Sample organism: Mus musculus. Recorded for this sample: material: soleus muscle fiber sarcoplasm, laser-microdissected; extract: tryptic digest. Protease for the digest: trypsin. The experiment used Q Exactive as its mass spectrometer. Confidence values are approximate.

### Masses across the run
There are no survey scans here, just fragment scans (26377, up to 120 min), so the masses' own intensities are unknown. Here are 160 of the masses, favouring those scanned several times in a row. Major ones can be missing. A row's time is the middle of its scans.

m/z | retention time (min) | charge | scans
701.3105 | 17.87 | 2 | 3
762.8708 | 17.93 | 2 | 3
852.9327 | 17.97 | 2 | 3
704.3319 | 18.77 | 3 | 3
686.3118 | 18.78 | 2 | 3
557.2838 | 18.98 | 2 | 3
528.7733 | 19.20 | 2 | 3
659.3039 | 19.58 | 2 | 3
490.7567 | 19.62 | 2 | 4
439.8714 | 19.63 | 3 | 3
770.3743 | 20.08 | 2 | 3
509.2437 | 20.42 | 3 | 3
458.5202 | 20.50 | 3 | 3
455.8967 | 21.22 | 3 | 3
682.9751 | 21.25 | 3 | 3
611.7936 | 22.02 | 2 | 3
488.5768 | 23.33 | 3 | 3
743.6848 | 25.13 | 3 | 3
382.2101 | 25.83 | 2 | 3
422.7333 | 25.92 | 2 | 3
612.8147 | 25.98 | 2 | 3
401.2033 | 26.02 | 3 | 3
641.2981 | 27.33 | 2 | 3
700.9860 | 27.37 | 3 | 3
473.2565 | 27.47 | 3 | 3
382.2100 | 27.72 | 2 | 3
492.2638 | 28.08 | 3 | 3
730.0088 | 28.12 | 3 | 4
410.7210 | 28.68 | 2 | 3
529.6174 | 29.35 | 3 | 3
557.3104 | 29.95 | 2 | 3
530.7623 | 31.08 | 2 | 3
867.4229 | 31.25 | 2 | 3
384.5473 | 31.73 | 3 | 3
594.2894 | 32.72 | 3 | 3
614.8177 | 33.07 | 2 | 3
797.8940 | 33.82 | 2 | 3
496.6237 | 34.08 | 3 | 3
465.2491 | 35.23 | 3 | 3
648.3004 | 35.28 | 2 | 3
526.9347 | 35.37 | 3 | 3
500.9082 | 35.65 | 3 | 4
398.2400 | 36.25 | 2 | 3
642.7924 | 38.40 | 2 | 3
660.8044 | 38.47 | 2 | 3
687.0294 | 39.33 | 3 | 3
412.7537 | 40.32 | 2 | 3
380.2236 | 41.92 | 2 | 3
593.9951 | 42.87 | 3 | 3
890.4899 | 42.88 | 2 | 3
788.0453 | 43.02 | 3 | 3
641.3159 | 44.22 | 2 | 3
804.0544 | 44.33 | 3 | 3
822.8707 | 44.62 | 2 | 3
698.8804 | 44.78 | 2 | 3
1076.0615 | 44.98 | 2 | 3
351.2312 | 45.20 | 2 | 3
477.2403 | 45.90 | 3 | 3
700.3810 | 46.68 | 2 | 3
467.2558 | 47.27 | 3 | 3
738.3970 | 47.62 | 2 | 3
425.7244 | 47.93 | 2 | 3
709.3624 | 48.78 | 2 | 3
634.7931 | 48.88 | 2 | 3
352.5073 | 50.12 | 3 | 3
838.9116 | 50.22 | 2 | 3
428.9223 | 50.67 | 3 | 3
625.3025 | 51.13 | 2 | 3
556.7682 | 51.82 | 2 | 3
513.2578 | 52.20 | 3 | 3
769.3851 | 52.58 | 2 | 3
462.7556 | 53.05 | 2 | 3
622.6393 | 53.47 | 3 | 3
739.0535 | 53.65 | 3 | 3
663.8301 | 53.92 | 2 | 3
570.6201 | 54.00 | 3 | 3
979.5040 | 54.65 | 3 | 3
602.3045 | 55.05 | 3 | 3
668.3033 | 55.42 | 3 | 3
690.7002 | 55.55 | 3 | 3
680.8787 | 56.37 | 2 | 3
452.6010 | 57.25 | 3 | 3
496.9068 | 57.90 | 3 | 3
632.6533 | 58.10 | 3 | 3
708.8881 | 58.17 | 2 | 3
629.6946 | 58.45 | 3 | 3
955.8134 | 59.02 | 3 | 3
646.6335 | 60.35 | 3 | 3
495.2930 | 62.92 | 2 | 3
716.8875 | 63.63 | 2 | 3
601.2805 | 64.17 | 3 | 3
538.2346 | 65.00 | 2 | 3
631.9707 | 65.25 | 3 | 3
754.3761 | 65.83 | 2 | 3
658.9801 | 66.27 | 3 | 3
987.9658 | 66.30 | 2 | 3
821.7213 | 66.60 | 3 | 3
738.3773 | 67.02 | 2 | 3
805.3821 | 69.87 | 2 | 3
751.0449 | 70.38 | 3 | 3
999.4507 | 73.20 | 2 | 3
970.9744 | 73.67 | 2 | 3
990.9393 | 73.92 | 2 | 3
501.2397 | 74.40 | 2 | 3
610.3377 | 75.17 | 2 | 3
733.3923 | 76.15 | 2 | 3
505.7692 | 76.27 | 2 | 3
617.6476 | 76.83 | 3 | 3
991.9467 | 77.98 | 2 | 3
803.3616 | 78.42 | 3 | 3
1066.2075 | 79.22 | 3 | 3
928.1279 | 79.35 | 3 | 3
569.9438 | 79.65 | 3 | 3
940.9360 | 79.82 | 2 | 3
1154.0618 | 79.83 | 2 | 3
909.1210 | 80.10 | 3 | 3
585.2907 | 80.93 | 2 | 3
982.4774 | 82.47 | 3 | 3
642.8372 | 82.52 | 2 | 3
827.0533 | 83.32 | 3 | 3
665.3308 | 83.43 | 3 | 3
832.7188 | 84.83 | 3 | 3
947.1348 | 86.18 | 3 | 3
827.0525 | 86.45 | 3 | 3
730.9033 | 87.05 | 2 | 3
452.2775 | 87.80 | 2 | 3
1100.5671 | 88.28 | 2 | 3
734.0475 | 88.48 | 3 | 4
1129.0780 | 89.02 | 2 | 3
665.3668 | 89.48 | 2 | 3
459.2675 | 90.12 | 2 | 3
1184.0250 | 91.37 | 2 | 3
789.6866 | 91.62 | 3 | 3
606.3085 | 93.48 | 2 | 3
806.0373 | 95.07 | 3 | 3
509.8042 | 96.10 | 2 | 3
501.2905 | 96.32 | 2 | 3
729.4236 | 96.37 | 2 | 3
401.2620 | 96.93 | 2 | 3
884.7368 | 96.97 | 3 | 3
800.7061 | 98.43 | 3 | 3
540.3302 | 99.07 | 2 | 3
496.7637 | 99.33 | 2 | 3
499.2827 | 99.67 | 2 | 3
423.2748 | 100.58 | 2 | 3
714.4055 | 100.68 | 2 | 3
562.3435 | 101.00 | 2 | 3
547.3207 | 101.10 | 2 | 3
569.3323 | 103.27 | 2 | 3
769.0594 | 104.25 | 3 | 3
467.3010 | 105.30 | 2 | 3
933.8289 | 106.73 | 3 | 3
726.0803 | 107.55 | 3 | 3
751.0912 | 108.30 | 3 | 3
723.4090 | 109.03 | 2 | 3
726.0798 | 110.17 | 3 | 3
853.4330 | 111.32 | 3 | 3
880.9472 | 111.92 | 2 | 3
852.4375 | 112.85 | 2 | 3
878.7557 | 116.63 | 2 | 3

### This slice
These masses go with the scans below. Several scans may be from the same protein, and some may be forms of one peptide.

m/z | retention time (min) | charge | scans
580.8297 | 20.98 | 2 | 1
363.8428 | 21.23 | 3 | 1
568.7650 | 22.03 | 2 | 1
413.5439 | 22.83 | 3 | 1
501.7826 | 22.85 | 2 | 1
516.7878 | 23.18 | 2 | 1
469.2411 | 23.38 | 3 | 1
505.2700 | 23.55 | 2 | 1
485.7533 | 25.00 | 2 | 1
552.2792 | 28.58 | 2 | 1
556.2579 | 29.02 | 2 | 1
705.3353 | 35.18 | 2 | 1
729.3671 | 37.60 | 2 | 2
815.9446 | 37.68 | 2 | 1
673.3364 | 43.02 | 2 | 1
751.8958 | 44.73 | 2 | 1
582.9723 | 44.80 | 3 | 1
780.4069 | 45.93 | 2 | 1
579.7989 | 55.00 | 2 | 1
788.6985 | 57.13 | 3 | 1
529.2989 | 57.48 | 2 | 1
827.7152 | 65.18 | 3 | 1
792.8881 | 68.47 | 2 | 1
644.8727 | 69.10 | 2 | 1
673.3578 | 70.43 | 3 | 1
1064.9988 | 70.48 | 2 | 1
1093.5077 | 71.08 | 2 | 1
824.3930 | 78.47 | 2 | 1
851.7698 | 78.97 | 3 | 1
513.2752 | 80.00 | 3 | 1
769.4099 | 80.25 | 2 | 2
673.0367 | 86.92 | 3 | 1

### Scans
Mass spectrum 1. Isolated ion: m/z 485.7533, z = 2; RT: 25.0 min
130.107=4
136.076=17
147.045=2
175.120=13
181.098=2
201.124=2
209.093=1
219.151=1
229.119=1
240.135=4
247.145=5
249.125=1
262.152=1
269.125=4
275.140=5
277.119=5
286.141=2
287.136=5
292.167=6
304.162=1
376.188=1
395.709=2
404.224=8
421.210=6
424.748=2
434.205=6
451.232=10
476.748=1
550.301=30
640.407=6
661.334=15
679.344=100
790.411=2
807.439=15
Peptide: YKEVFER
Match probability: 0.99
Ions assigned: imm. Y (136.076), y1 (175.120), int. EV-CO (201.124), int. VF-CO (219.151), int. EV (229.119), int. VF (247.145), int. FE-CO (249.125), b2-NH3 (275.140), int. FE (277.119), y2-NH3 (287.136), b2 (292.167), y2 (304.162), int. EVF (376.188), y6-NH3^2 (395.709), y6^2 (404.224), b3 (421.210), y3-NH3 (434.205), y3 (451.232), prec-H2O^2 (476.748), y4 (550.301), y5-H2O (661.334), y5 (679.344), y6-NH3 (790.411), y6 (807.439)

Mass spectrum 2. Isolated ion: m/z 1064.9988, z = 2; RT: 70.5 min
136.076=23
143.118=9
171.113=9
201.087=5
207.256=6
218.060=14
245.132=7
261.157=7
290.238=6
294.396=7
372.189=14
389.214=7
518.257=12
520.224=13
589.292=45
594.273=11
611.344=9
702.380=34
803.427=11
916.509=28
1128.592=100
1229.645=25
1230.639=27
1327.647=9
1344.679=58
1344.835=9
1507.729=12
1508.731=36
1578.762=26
Peptide: GIGC[Carbamidomethyl]YAYDTPDLTLAEQNK
Match probability: 0.99
Ions assigned: imm. Y (136.076), a2 (143.118), b2 (171.113), int. AE (201.087), int. GC[Carbamidomethyl] (218.060), y2 (261.157), y3-NH3 (372.189), y3 (389.214), y4 (518.257), y5 (589.292), int. PDLTLA (611.344), y6 (702.380), y7 (803.427), y8 (916.509), y10 (1128.592), y11 (1229.645), y11 isotope (1230.639), y12-NH3 (1327.647), y12 (1344.679), y13 (1507.729), y14 (1578.762)

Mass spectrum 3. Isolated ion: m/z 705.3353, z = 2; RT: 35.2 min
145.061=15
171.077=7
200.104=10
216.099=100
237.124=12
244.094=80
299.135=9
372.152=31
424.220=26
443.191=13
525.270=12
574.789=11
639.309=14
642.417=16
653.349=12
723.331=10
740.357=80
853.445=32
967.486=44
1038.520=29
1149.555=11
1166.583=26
Peptide: [Carbamidomethyl]-DAQANITNTNYK
Match probability: 0.70
Not ruled out: something else, probability 0.30
Ions assigned: a1 (145.061), int. AQ (200.104), a2 (216.099), b2 (244.094), b3 (372.152), y3 (424.220), b4 (443.191), y4 (525.270), y10-H2O^2 (574.789), y5 (639.309), y6-NH3 (723.331), y6 (740.357), y7 (853.445), y8 (967.486), y9 (1038.520), y10-NH3 (1149.555), y10 (1166.583)

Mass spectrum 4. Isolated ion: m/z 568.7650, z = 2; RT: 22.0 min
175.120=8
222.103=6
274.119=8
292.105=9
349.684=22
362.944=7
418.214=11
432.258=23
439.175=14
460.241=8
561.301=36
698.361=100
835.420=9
Peptide: DWHHEVSAR
Match probability: 0.99
Ions assigned: y1 (175.120), a2 (274.119), y6^2 (349.684), y7^2 (418.214), y4 (432.258), b3 (439.175), y5 (561.301), y6 (698.361), y7 (835.420)

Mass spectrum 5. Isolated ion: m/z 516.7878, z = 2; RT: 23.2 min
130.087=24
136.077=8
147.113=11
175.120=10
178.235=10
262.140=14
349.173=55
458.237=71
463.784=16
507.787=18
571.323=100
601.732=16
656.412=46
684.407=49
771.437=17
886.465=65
Peptide: RATEILSDK
Match probability: 0.99
Ions assigned: y1-NH3 (130.087), y1 (147.113), y2 (262.140), y3 (349.173), b4 (458.237), prec-H2O^2 (507.787), b5 (571.323), a6 (656.412), b6 (684.407), b7 (771.437), b8 (886.465)

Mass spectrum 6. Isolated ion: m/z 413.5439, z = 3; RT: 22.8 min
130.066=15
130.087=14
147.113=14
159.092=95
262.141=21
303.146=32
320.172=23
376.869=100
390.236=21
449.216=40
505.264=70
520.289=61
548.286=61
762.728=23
Peptide: YREVWDKDK
Match probability: 0.99
Ions assigned: y1-NH3 (130.087), y1 (147.113), imm. W (159.092), y2 (262.141), b2-NH3 (303.146), b2 (320.172), y3 (390.236), b3 (449.216), y4 (505.264), a4 (520.289), b4 (548.286)

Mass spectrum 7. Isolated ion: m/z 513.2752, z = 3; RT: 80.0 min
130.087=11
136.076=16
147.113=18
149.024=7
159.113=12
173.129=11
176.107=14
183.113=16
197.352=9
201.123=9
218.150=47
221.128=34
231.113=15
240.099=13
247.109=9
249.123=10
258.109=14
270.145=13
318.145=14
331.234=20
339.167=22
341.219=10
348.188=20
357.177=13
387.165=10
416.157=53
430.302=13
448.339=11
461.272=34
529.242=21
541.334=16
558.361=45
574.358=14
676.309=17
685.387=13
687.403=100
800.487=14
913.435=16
Peptide: FTSVTDSLEQVLAK
Match probability: 0.99
Ions assigned: y1-NH3 (130.087), y1 (147.113), y2-NH3 (201.123), y2 (218.150), a2 (221.128), b2-H2O (231.113), int. EQ-H2O (240.099), b2 (249.123), int. EQ (258.109), b3-H2O (318.145), y3 (331.234), int. EQV-H2O (339.167), int. QVL (341.219), int. EQV (357.177), y4 (430.302), y5-NH3 (541.334), y5 (558.361), y6 (687.403), y7 (800.487)

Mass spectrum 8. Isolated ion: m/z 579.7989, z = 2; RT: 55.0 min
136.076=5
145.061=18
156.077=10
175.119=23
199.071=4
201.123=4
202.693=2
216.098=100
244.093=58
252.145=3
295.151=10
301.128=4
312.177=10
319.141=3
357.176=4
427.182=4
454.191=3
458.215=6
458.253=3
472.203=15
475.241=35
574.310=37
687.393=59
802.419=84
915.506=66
Peptide: [Carbamidomethyl]-DALDIVYHR
Match probability: 0.60
Not ruled out: D[Carbamidomethyl]ALDIVYHR, probability 0.10; something else, probability 0.30
The doubt is over which residue is modified.
Ions assigned (first sequence): imm. Y (136.076), a1 (145.061), y1 (175.119), a2 (216.098), b2 (244.093), y2-NH3 (295.151), int. YH (301.128), y2 (312.177), b3 (357.176), b4-H2O (454.191), y3-NH3 (458.215), y7^2 (458.253), b4 (472.203), y3 (475.241), y4 (574.310), y5 (687.393), y6 (802.419), y7 (915.506)

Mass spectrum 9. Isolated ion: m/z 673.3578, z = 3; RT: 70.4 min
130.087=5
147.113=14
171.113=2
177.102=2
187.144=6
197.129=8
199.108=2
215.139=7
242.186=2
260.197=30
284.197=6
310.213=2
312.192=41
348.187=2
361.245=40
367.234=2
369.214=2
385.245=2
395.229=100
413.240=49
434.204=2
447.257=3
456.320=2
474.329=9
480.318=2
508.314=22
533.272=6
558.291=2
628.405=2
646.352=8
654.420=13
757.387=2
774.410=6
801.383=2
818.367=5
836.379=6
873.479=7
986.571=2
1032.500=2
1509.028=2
Peptide: [Carbamidomethyl]-FTQVTDSPVLVQAQVNSK
Match probability: 0.70
Not ruled out: something else, probability 0.30
Ions assigned: y1-NH3 (130.087), y1 (147.113), a1 (177.102), y3 (348.187), b3 (434.204), y4 (447.257), b4 (533.272), y5-NH3 (558.291), y6 (646.352), y7-NH3 (757.387), y7 (774.410), b7-H2O (818.367), b7 (836.379), y8 (873.479), y9 (986.571), b9 (1032.500)

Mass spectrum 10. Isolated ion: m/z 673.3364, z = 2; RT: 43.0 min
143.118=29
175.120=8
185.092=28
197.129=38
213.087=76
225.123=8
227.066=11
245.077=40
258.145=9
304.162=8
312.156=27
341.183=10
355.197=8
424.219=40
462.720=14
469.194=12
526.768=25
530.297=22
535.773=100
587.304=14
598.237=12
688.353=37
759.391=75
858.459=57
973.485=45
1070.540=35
Peptide: unidentified

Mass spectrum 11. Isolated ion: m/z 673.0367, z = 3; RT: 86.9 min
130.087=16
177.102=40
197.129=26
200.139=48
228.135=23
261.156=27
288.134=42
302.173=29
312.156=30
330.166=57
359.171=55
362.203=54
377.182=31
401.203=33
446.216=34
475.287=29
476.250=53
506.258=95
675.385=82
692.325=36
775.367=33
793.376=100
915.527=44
Peptide: [Carbamidomethyl]-FTAVTDTPVLLQAQLNTK
Match probability: 0.40
Not ruled out: something else, probability 0.60
Ions assigned: y1-NH3 (130.087), a1 (177.102), int. PV (197.129), int. LN-CO (200.139), int. LN (228.135), b2-H2O (288.134), b3-H2O (359.171), y3 (362.203), b3 (377.182), y4 (475.287), b4 (476.250), b6 (692.325), b7-H2O (775.367), b7 (793.376), y8 (915.527)

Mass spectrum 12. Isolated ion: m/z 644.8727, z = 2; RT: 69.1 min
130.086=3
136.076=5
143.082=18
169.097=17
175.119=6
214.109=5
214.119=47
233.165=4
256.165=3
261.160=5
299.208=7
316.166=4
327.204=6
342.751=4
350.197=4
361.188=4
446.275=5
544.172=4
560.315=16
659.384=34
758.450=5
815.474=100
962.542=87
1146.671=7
Peptide: AAALFGVVNTVAR
Match probability: 0.75
Not ruled out: something else, probability 0.25
Ions assigned: b2 (143.082), y1 (175.119), b3 (214.119), int. LF-CO (233.165), int. AAL (256.165), int. LF (261.160), a4 (299.208), b4 (327.204), y4 (446.275), y5 (560.315), y6 (659.384), y7 (758.450), y8 (815.474), y9 (962.542), y11 (1146.671)

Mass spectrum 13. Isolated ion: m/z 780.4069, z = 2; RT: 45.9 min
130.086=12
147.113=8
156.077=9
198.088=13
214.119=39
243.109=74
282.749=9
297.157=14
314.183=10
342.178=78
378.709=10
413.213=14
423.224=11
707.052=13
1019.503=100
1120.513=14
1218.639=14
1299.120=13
Peptide: [Carbamidomethyl]-ANVAKPGLVDDFEK
Match probability: 0.40
Not ruled out: something else, probability 0.60
Ions assigned: y1-NH3 (130.086), y1 (147.113), int. NV (214.119), b2 (243.109), a3 (314.183), b3 (342.178), b4 (413.213), y3 (423.224), y9 (1019.503), y11 (1218.639)

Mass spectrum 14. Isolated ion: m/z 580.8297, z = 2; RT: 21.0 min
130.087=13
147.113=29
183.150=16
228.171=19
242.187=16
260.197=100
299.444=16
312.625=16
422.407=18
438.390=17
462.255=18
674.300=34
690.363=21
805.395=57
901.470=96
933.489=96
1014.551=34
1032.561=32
Peptide: KVKDEVSDLK
Match probability: 0.99
Ions assigned: y1-NH3 (130.087), y1 (147.113), b2 (228.171), y2-H2O (242.187), y2 (260.197), y4 (462.255), y6 (690.363), y7 (805.395), b8 (901.470), y8 (933.489), b9 (1014.551), y9 (1032.561)

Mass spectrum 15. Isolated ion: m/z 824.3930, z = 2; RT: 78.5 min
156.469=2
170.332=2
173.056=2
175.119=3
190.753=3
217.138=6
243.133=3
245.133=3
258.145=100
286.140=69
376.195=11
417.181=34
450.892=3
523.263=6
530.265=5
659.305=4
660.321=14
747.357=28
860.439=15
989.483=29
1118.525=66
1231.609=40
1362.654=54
Peptide: [Carbamidomethyl]-DIMIEELSHFSNR
Match probability: 0.85
Not ruled out: D[Carbamidomethyl]IMIEELSHFSNR, probability 0.05
The doubt is over which residue is modified.
Ions assigned (first sequence): b1 (173.056), y1 (175.119), int. IM-CO (217.138), int. IE (243.133), int. IM (245.133), a2 (258.145), b2 (286.140), y3 (376.195), b3 (417.181), y4 (523.263), b4 (530.265), b5 (659.305), y5 (660.321), y6 (747.357), y7 (860.439), y8 (989.483), y9 (1118.525), y10 (1231.609), y11 (1362.654)

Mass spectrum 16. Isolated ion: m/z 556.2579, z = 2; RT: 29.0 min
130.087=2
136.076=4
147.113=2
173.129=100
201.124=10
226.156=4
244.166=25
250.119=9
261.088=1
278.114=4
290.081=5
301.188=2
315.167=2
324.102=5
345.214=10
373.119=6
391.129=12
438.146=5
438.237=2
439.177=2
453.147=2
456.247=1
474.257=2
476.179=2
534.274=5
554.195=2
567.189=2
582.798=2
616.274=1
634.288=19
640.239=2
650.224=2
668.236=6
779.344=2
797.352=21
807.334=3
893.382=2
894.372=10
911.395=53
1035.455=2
Peptide: SINYC[Carbamidomethyl]ETPK
Match probability: 0.99
Ions assigned: y1-NH3 (130.087), imm. Y (136.076), y1 (147.113), a2 (173.129), b2 (201.124), y2-H2O (226.156), y2 (244.166), int. NY-CO (250.119), int. NY (278.114), int. C[Carbamidomethyl]E (290.081), b3 (315.167), int. YC[Carbamidomethyl] (324.102), y3 (345.214), int. C[Carbamidomethyl]ET-H2O (373.119), int. C[Carbamidomethyl]ET (391.129), int. NYC[Carbamidomethyl] (438.146), int. YC[Carbamidomethyl]E (453.147), y4-H2O (456.247), y4 (474.257), int. YC[Carbamidomethyl]ET (554.195), int. NYC[Carbamidomethyl]E (567.189), y5-H2O (616.274), y5 (634.288), y6-H2O (779.344), y6 (797.352), y7-H2O (893.382), y7-NH3 (894.372), y7 (911.395)

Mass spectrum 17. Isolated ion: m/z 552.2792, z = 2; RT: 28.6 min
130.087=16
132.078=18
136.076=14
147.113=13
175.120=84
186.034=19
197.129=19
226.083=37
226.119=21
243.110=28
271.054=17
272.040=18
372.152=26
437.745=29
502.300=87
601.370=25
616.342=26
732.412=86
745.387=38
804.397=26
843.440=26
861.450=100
Peptide: NQEMVNQIK
Match probability: 0.95
Ions assigned: y1-NH3 (130.087), y1 (147.113), b2-NH3 (226.083), b2 (243.110), b3 (372.152), y4 (502.300), y5 (601.370), y6 (732.412), y7-H2O (843.440), y7 (861.450)

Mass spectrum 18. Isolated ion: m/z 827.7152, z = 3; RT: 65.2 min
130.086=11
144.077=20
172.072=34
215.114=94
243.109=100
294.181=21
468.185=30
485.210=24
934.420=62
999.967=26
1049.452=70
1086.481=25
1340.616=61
Peptide: [Carbamidomethyl]-NANQIQSDNVYKDEYNSFFK
Match probability: 0.35
Not ruled out: something else, probability 0.65
Ions assigned: y1-NH3 (130.086), a1 (144.077), b1 (172.072), a2 (215.114), b2 (243.109), y2 (294.181), b4-NH3 (468.185), b4 (485.210), y7 (934.420), y8 (1049.452), y10 (1340.616)

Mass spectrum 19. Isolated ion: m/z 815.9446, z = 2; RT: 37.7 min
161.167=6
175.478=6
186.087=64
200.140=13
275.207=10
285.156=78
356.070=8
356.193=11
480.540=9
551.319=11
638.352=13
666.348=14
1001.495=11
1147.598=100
Peptide: ANVAKPGLVDDFEKK
Match probability: 0.99
Ions assigned: b2 (186.087), int. AK (200.140), y2 (275.207), b3 (285.156), b4 (356.193), y4 (551.319), y5 (666.348), y10 (1147.598)

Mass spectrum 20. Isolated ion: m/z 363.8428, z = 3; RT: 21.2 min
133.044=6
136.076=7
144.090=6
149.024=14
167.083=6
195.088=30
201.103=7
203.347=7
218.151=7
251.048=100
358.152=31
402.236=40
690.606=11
Peptide: GHYIGC[Carbamidomethyl]PSAK
Match probability: 0.90
Ions assigned: imm. C(cam) (133.044), imm. Y (136.076), y3-H2O^2 (144.090), b2 (195.088), y2 (218.151), b3 (358.152), y4 (402.236)

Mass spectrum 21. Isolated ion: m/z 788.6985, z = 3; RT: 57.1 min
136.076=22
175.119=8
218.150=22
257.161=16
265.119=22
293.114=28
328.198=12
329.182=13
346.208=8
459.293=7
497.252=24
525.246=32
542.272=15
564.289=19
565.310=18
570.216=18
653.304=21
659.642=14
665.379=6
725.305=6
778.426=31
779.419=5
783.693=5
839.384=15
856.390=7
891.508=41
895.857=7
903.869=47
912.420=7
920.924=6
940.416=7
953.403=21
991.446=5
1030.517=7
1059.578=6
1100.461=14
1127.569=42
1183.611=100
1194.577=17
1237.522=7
Peptide: [Gln->pyro-Glu]-QYLHQWTC[Carbamidomethyl]HPDQNDVIQAK
Match probability: 0.99
Ions assigned: imm. Y (136.076), y2 (218.150), y3-H2O (328.198), y3-NH3 (329.182), y3 (346.208), y4 (459.293), a4 (497.252), b4 (525.246), int. YLHQ (542.272), y10^2 (564.289), int. PDQND (570.216), b5 (653.304), y16^3 (659.642), b11^2 (725.305), b6 (839.384), y14^2 (856.390), b14^2 (903.869), b15^2 (953.403), y9 (1030.517), b8 (1100.461), y10 (1127.569), b9 (1237.522)

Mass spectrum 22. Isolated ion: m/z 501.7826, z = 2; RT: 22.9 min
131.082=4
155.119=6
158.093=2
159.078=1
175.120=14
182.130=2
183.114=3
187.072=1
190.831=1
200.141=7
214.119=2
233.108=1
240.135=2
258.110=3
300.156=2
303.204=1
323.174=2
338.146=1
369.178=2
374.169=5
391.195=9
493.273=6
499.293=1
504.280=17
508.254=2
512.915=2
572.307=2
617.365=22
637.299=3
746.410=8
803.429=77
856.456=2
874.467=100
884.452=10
Peptide: KAGEILSER
Match probability: 0.99
Ions assigned: y1-NH3 (158.093), int. GE-CO (159.078), y1 (175.120), b2-H2O (182.130), b2-NH3 (183.114), int. GE (187.072), b2 (200.141), b3-NH3 (240.135), int. AGE (258.110), int. GEI (300.156), b4-NH3 (369.178), y3-NH3 (374.169), y3 (391.195), prec-NH3^2 (493.273), b5 (499.293), y4 (504.280), y5 (617.365), y6 (746.410), y7 (803.429), y8-H2O (856.456), y8 (874.467)

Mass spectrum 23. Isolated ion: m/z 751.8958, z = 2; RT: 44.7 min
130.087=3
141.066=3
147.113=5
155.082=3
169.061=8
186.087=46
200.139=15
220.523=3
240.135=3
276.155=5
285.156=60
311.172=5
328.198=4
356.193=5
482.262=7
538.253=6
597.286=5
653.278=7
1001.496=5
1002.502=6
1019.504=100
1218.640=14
Against scan 19, the neutral mass is about 128.10 Da lighter. The peaks in common include that scan's b2, b3 and b4. Moved by the same mass: scan 19's y2 to 147.113 (y1 here), y5 to 538.253 (y4 here), y10 to 1019.504 (y9 here).
Peptide: ANVAKPGLVDDFEK
Match probability: 0.99
Ions assigned: y1-NH3 (130.087), y1 (147.113), int. PG (155.082), b2-NH3 (169.061), b2 (186.087), int. AK (200.139), y2 (276.155), b3 (285.156), b7-NH3^2 (311.172), a4 (328.198), b4 (356.193), int. PGLVD (482.262), y4 (538.253), int. PGLVDD (597.286), y5 (653.278), y9-H2O (1001.496), y9-H2O isotope (1002.502), y9 (1019.504), y11 (1218.640)

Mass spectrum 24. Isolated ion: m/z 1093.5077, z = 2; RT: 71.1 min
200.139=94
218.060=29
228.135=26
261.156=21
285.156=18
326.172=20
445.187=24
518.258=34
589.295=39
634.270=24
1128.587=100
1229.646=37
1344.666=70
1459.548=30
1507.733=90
Against scan 2, the neutral mass is about 57.02 Da heavier. Shared peaks include scan 2's y2, y4, y5, y10, y11, y12 and y13. Moved by the same mass: that scan's b2 to 228.135.
Peptide: [Carbamidomethyl]-GIGC[Carbamidomethyl]YAYDTPDLTLAEQNK
Match probability: 0.70
Not ruled out: something else, probability 0.30
Ions assigned: a2 (200.139), int. GC[Carbamidomethyl] (218.060), b2 (228.135), y2 (261.156), b3 (285.156), int. PDL (326.172), b4 (445.187), y4 (518.258), y5 (589.295), y10 (1128.587), y11 (1229.646), y12 (1344.666), y13 (1507.733)

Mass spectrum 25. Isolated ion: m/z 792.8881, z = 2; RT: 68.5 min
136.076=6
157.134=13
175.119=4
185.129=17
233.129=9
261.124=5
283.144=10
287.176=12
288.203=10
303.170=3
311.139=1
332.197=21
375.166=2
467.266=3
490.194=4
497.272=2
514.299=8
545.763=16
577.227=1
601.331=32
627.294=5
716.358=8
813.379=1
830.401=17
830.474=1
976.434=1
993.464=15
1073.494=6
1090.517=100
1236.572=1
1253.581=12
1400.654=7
Peptide: ALFYPYNDSPELR
Match probability: 0.99
Ions assigned: imm. Y (136.076), a2 (157.134), y1 (175.119), b2 (185.129), int. YP-CO (233.129), int. YP (261.124), int. FY-CO (283.144), y2 (288.203), int. FY (311.139), b3 (332.197), int. PYN (375.166), int. PYND (490.194), y4-NH3 (497.272), y4 (514.299), y9^2 (545.763), int. PYNDS (577.227), y5 (601.331), y10^2 (627.294), y6 (716.358), y7-NH3 (813.379), y7 (830.401), y8-NH3 (976.434), y8 (993.464), y9-NH3 (1073.494), y9 (1090.517), y10 (1253.581), y11 (1400.654)

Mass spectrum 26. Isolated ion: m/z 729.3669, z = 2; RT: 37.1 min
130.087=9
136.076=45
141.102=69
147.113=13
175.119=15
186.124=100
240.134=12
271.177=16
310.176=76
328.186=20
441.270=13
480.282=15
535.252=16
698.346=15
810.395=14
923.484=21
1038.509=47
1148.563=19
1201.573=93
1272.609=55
Peptide: [Carbamidomethyl]-KAYDLQSDAVYK
Match probability: 0.85
Not ruled out: something else, probability 0.15
Ions assigned: y1-NH3 (130.087), imm. Y (136.076), y1 (147.113), b1 (186.124), b2-NH3 (240.134), y2 (310.176), y4 (480.282), b4 (535.252), y7 (810.395), y8 (923.484), y9 (1038.509), b10 (1148.563), y10 (1201.573), y11 (1272.609)

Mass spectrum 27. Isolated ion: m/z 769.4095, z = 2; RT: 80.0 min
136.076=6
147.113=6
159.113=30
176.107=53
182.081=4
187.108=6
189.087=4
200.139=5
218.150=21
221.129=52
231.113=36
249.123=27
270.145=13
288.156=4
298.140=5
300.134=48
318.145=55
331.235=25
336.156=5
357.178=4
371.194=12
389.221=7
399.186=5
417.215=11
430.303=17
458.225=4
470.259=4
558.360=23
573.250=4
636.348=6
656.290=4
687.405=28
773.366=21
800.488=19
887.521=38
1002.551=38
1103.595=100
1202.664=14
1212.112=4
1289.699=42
The same neutral mass as scan 7, in a different charge state and at about the same time. Recurring here: that scan's b2, y1, y2, y3, y4, y5, y6 and y7.
Peptide: FTSVTDSLEQVLAK
Match probability: 0.99
Ions assigned: y1 (147.113), int. SV-CO (159.113), int. SV (187.108), int. TS (189.087), y2-H2O (200.139), y2 (218.150), a2 (221.129), b2-H2O (231.113), b2 (249.123), int. TSV-H2O (270.145), int. TSV (288.156), b3-H2O (318.145), y3 (331.235), b3 (336.156), int. EQV (357.178), int. LEQ (371.194), b4-H2O (417.215), y4 (430.303), int. SLEQ (458.225), int. LEQV (470.259), y5 (558.360), y12-H2O^2 (636.348), y6 (687.405), y7 (800.488), y8 (887.521), y9 (1002.551), y10 (1103.595), y11 (1202.664), y12 (1289.699)

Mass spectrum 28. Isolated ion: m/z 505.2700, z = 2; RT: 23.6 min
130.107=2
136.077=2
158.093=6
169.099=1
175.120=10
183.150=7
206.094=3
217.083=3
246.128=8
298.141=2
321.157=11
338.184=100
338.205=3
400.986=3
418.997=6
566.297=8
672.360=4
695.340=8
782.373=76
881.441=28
Peptide: KVSEIDYR
Match probability: 0.99
Ions assigned: imm. Y (136.077), y1-NH3 (158.093), y1 (175.120), int. SE (217.083), y2-NH3 (321.157), y2 (338.184), y4 (566.297), b6 (672.360), y5 (695.340), y6 (782.373), y7 (881.441)

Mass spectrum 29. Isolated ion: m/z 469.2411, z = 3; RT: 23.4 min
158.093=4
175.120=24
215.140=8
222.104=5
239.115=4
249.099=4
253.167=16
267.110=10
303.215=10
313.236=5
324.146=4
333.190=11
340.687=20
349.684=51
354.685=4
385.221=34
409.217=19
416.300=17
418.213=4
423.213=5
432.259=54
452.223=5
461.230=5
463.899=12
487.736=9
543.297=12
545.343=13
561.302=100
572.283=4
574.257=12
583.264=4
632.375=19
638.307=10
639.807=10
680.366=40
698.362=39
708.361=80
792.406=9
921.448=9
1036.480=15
Compared with scan 4, the neutral mass is about 269.19 Da heavier. The peaks in common include scan 4's y1, y4, y5, y6, y6^2 and y7^2. Moved by the same mass: that scan's b3 to 708.361 (b5 here).
Peptide: LRDWHHEVSAR
Match probability: 0.99
Ions assigned: y1-NH3 (158.093), y1 (175.120), int. HE-CO (239.115), int. HE-H2O (249.099), b2-NH3 (253.167), int. HE (267.110), int. WH (324.146), y3 (333.190), y6^2 (349.684), b5^2 (354.685), b3 (385.221), y7^2 (418.213), b6^2 (423.213), y4 (432.259), b7^2 (487.736), y5 (561.302), y10-NH3^2 (638.307), a5 (680.366), y6 (698.362), b5 (708.361)
Likely interfering peptide: KLEDEC[Carbamidomethyl]SELKR, 3+, precursor 469.57. Ions: y2 (303.215), y3 (416.300), y4 (545.343), y5 (632.375), y6 (792.406), y7 (921.448), y8 (1036.480)

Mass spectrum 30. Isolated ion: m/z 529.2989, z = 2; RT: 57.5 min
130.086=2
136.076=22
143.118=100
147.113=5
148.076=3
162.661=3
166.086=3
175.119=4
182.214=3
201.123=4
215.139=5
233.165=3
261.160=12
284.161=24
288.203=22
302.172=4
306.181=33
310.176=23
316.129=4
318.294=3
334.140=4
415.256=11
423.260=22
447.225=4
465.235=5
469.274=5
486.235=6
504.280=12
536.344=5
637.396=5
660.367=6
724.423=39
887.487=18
Peptide: unassigned

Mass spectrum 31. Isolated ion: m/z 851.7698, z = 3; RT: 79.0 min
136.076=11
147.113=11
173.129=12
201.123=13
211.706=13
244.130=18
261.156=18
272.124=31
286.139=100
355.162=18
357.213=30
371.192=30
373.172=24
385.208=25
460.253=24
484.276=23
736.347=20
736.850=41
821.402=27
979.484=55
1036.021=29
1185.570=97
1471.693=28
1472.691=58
Peptide: IGDVVLSIDGISAQGMTH[Carbamidomethyl]LEAQNK
Match probability: 0.30
Not ruled out: IGDVVLSIDGISAQGMTHLE[Carbamidomethyl]AQNK, probability 0.05; something else, probability 0.65
The doubt is over which residue is modified.
Ions assigned (first sequence): y1 (147.113), int. LS-CO (173.129), int. LS (201.123), y2-NH3 (244.130), y2 (261.156), int. GDV (272.124), b3 (286.139), a4 (357.213), int. GDVV (371.192), int. SIDG (373.172), b4 (385.208), y4 (460.253), b5 (484.276), y13^2 (736.347), y15^2 (821.402), y8-H2O (979.484), y10 (1185.570), y13 (1471.693)

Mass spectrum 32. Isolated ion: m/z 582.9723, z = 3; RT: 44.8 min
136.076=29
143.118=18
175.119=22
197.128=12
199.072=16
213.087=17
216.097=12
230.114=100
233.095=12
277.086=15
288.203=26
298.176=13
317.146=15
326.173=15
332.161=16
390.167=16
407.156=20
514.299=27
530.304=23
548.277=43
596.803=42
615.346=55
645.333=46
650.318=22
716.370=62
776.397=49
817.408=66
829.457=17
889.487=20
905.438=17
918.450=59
Peptide: AKGQPYAITSDTPELR
Match probability: 0.99
Ions assigned: imm. Y (136.076), y1 (175.119), y2 (288.203), int. PYA (332.161), y4 (514.299), y5 (615.346), b6 (645.333), b7 (716.370), y7 (817.408), b8 (829.457), y8 (918.450)

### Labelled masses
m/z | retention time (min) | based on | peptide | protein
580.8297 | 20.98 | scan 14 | KVKDEVSDLK | Neb
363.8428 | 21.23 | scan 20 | GHYIGC[Carbamidomethyl]PSAK | Neb
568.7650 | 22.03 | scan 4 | DWHHEVSAR | Pdlim5 (or a close relative)
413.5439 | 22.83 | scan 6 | YREVWDKDK | Neb
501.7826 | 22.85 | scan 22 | KAGEILSER | Neb
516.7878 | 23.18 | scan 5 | RATEILSDK | Neb
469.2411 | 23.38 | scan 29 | LRDWHHEVSAR | Pdlim5 (or a close relative)
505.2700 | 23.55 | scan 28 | KVSEIDYR | Neb
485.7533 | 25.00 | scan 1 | YKEVFER | Neb
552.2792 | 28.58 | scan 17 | NQEMVNQIK | Neb
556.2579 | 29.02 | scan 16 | SINYC[Carbamidomethyl]ETPK | Neb
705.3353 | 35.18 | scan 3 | [Carbamidomethyl]-DAQANITNTNYK (uncertain) | Neb, if the peptide is right
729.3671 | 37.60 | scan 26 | [Carbamidomethyl]-KAYDLQSDAVYK | Neb
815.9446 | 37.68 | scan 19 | ANVAKPGLVDDFEKK | Atp5pd
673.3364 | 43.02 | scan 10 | unknown | -
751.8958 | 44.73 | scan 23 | ANVAKPGLVDDFEK | Atp5pd
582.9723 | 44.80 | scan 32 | AKGQPYAITSDTPELR | Neb
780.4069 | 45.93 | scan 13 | [Carbamidomethyl]-ANVAKPGLVDDFEK (only a guess) | Atp5pd, if the peptide is right
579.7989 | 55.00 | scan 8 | [Carbamidomethyl]-DALDIVYHR (uncertain) | Neb, if the peptide is right
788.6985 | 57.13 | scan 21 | [Gln->pyro-Glu]-QYLHQWTC[Carbamidomethyl]HPDQNDVIQAK | Neb
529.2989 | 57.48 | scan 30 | unknown | -
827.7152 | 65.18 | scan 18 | [Carbamidomethyl]-NANQIQSDNVYKDEYNSFFK (only a guess) | Neb, if the peptide is right
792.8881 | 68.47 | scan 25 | ALFYPYNDSPELR | Neb
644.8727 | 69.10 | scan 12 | AAALFGVVNTVAR (uncertain) | -
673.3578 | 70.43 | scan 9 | [Carbamidomethyl]-FTQVTDSPVLVQAQVNSK (uncertain) | Neb, if the peptide is right
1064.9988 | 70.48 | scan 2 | GIGC[Carbamidomethyl]YAYDTPDLTLAEQNK | Neb
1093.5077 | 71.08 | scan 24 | [Carbamidomethyl]-GIGC[Carbamidomethyl]YAYDTPDLTLAEQNK (uncertain) | Neb, if the peptide is right
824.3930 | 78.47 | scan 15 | [Carbamidomethyl]-DIMIEELSHFSNR (site uncertain) | Myoz2
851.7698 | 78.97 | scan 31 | IGDVVLSIDGISAQGMTH[Carbamidomethyl]LEAQNK (only a guess) | Pdlim5 (or a close relative), if the peptide is right
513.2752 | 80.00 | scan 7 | FTSVTDSLEQVLAK | Neb
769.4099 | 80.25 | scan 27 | FTSVTDSLEQVLAK | Neb
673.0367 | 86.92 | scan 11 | [Carbamidomethyl]-FTAVTDTPVLLQAQLNTK (only a guess) | Neb, if the peptide is right

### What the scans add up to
- Scans 1, 2, 5, 6, 7, 14, 16, 17, 20, 21, 22, 25, 26, 27, 28 and 32: 15 peptides of Nebulin (Neb, A0A571BF46). These scans cover residues 103-118, 211-223, 393-401, 1701-1709, 2918-2926, 2937-2950, 3855-3866, 4499-4508, 4662-4670, 5049-5067, 5104-5112, 5531-5538, 6069-6087, 6095-6101 and 6226-6235 of its 7488 residues. Scans 3, 8, 9, 11, 18 and 24 may belong here too.
- Scans 4 and 29: 2 peptides of Isoform 2 of PDZ and LIM domain protein 5 (Pdlim5, Q8CI51-2). These scans cover residues 322-332 of its 337 residues. Each could also come from a close relative. Scan 31 may belong here too.
- Scans 19 and 23: 2 peptides of ATP synthase peripheral stalk subunit d, mitochondrial (Atp5pd, Q9DCX2). These scans cover residues 59-73 of its 161 residues. Scan 13 may belong here too.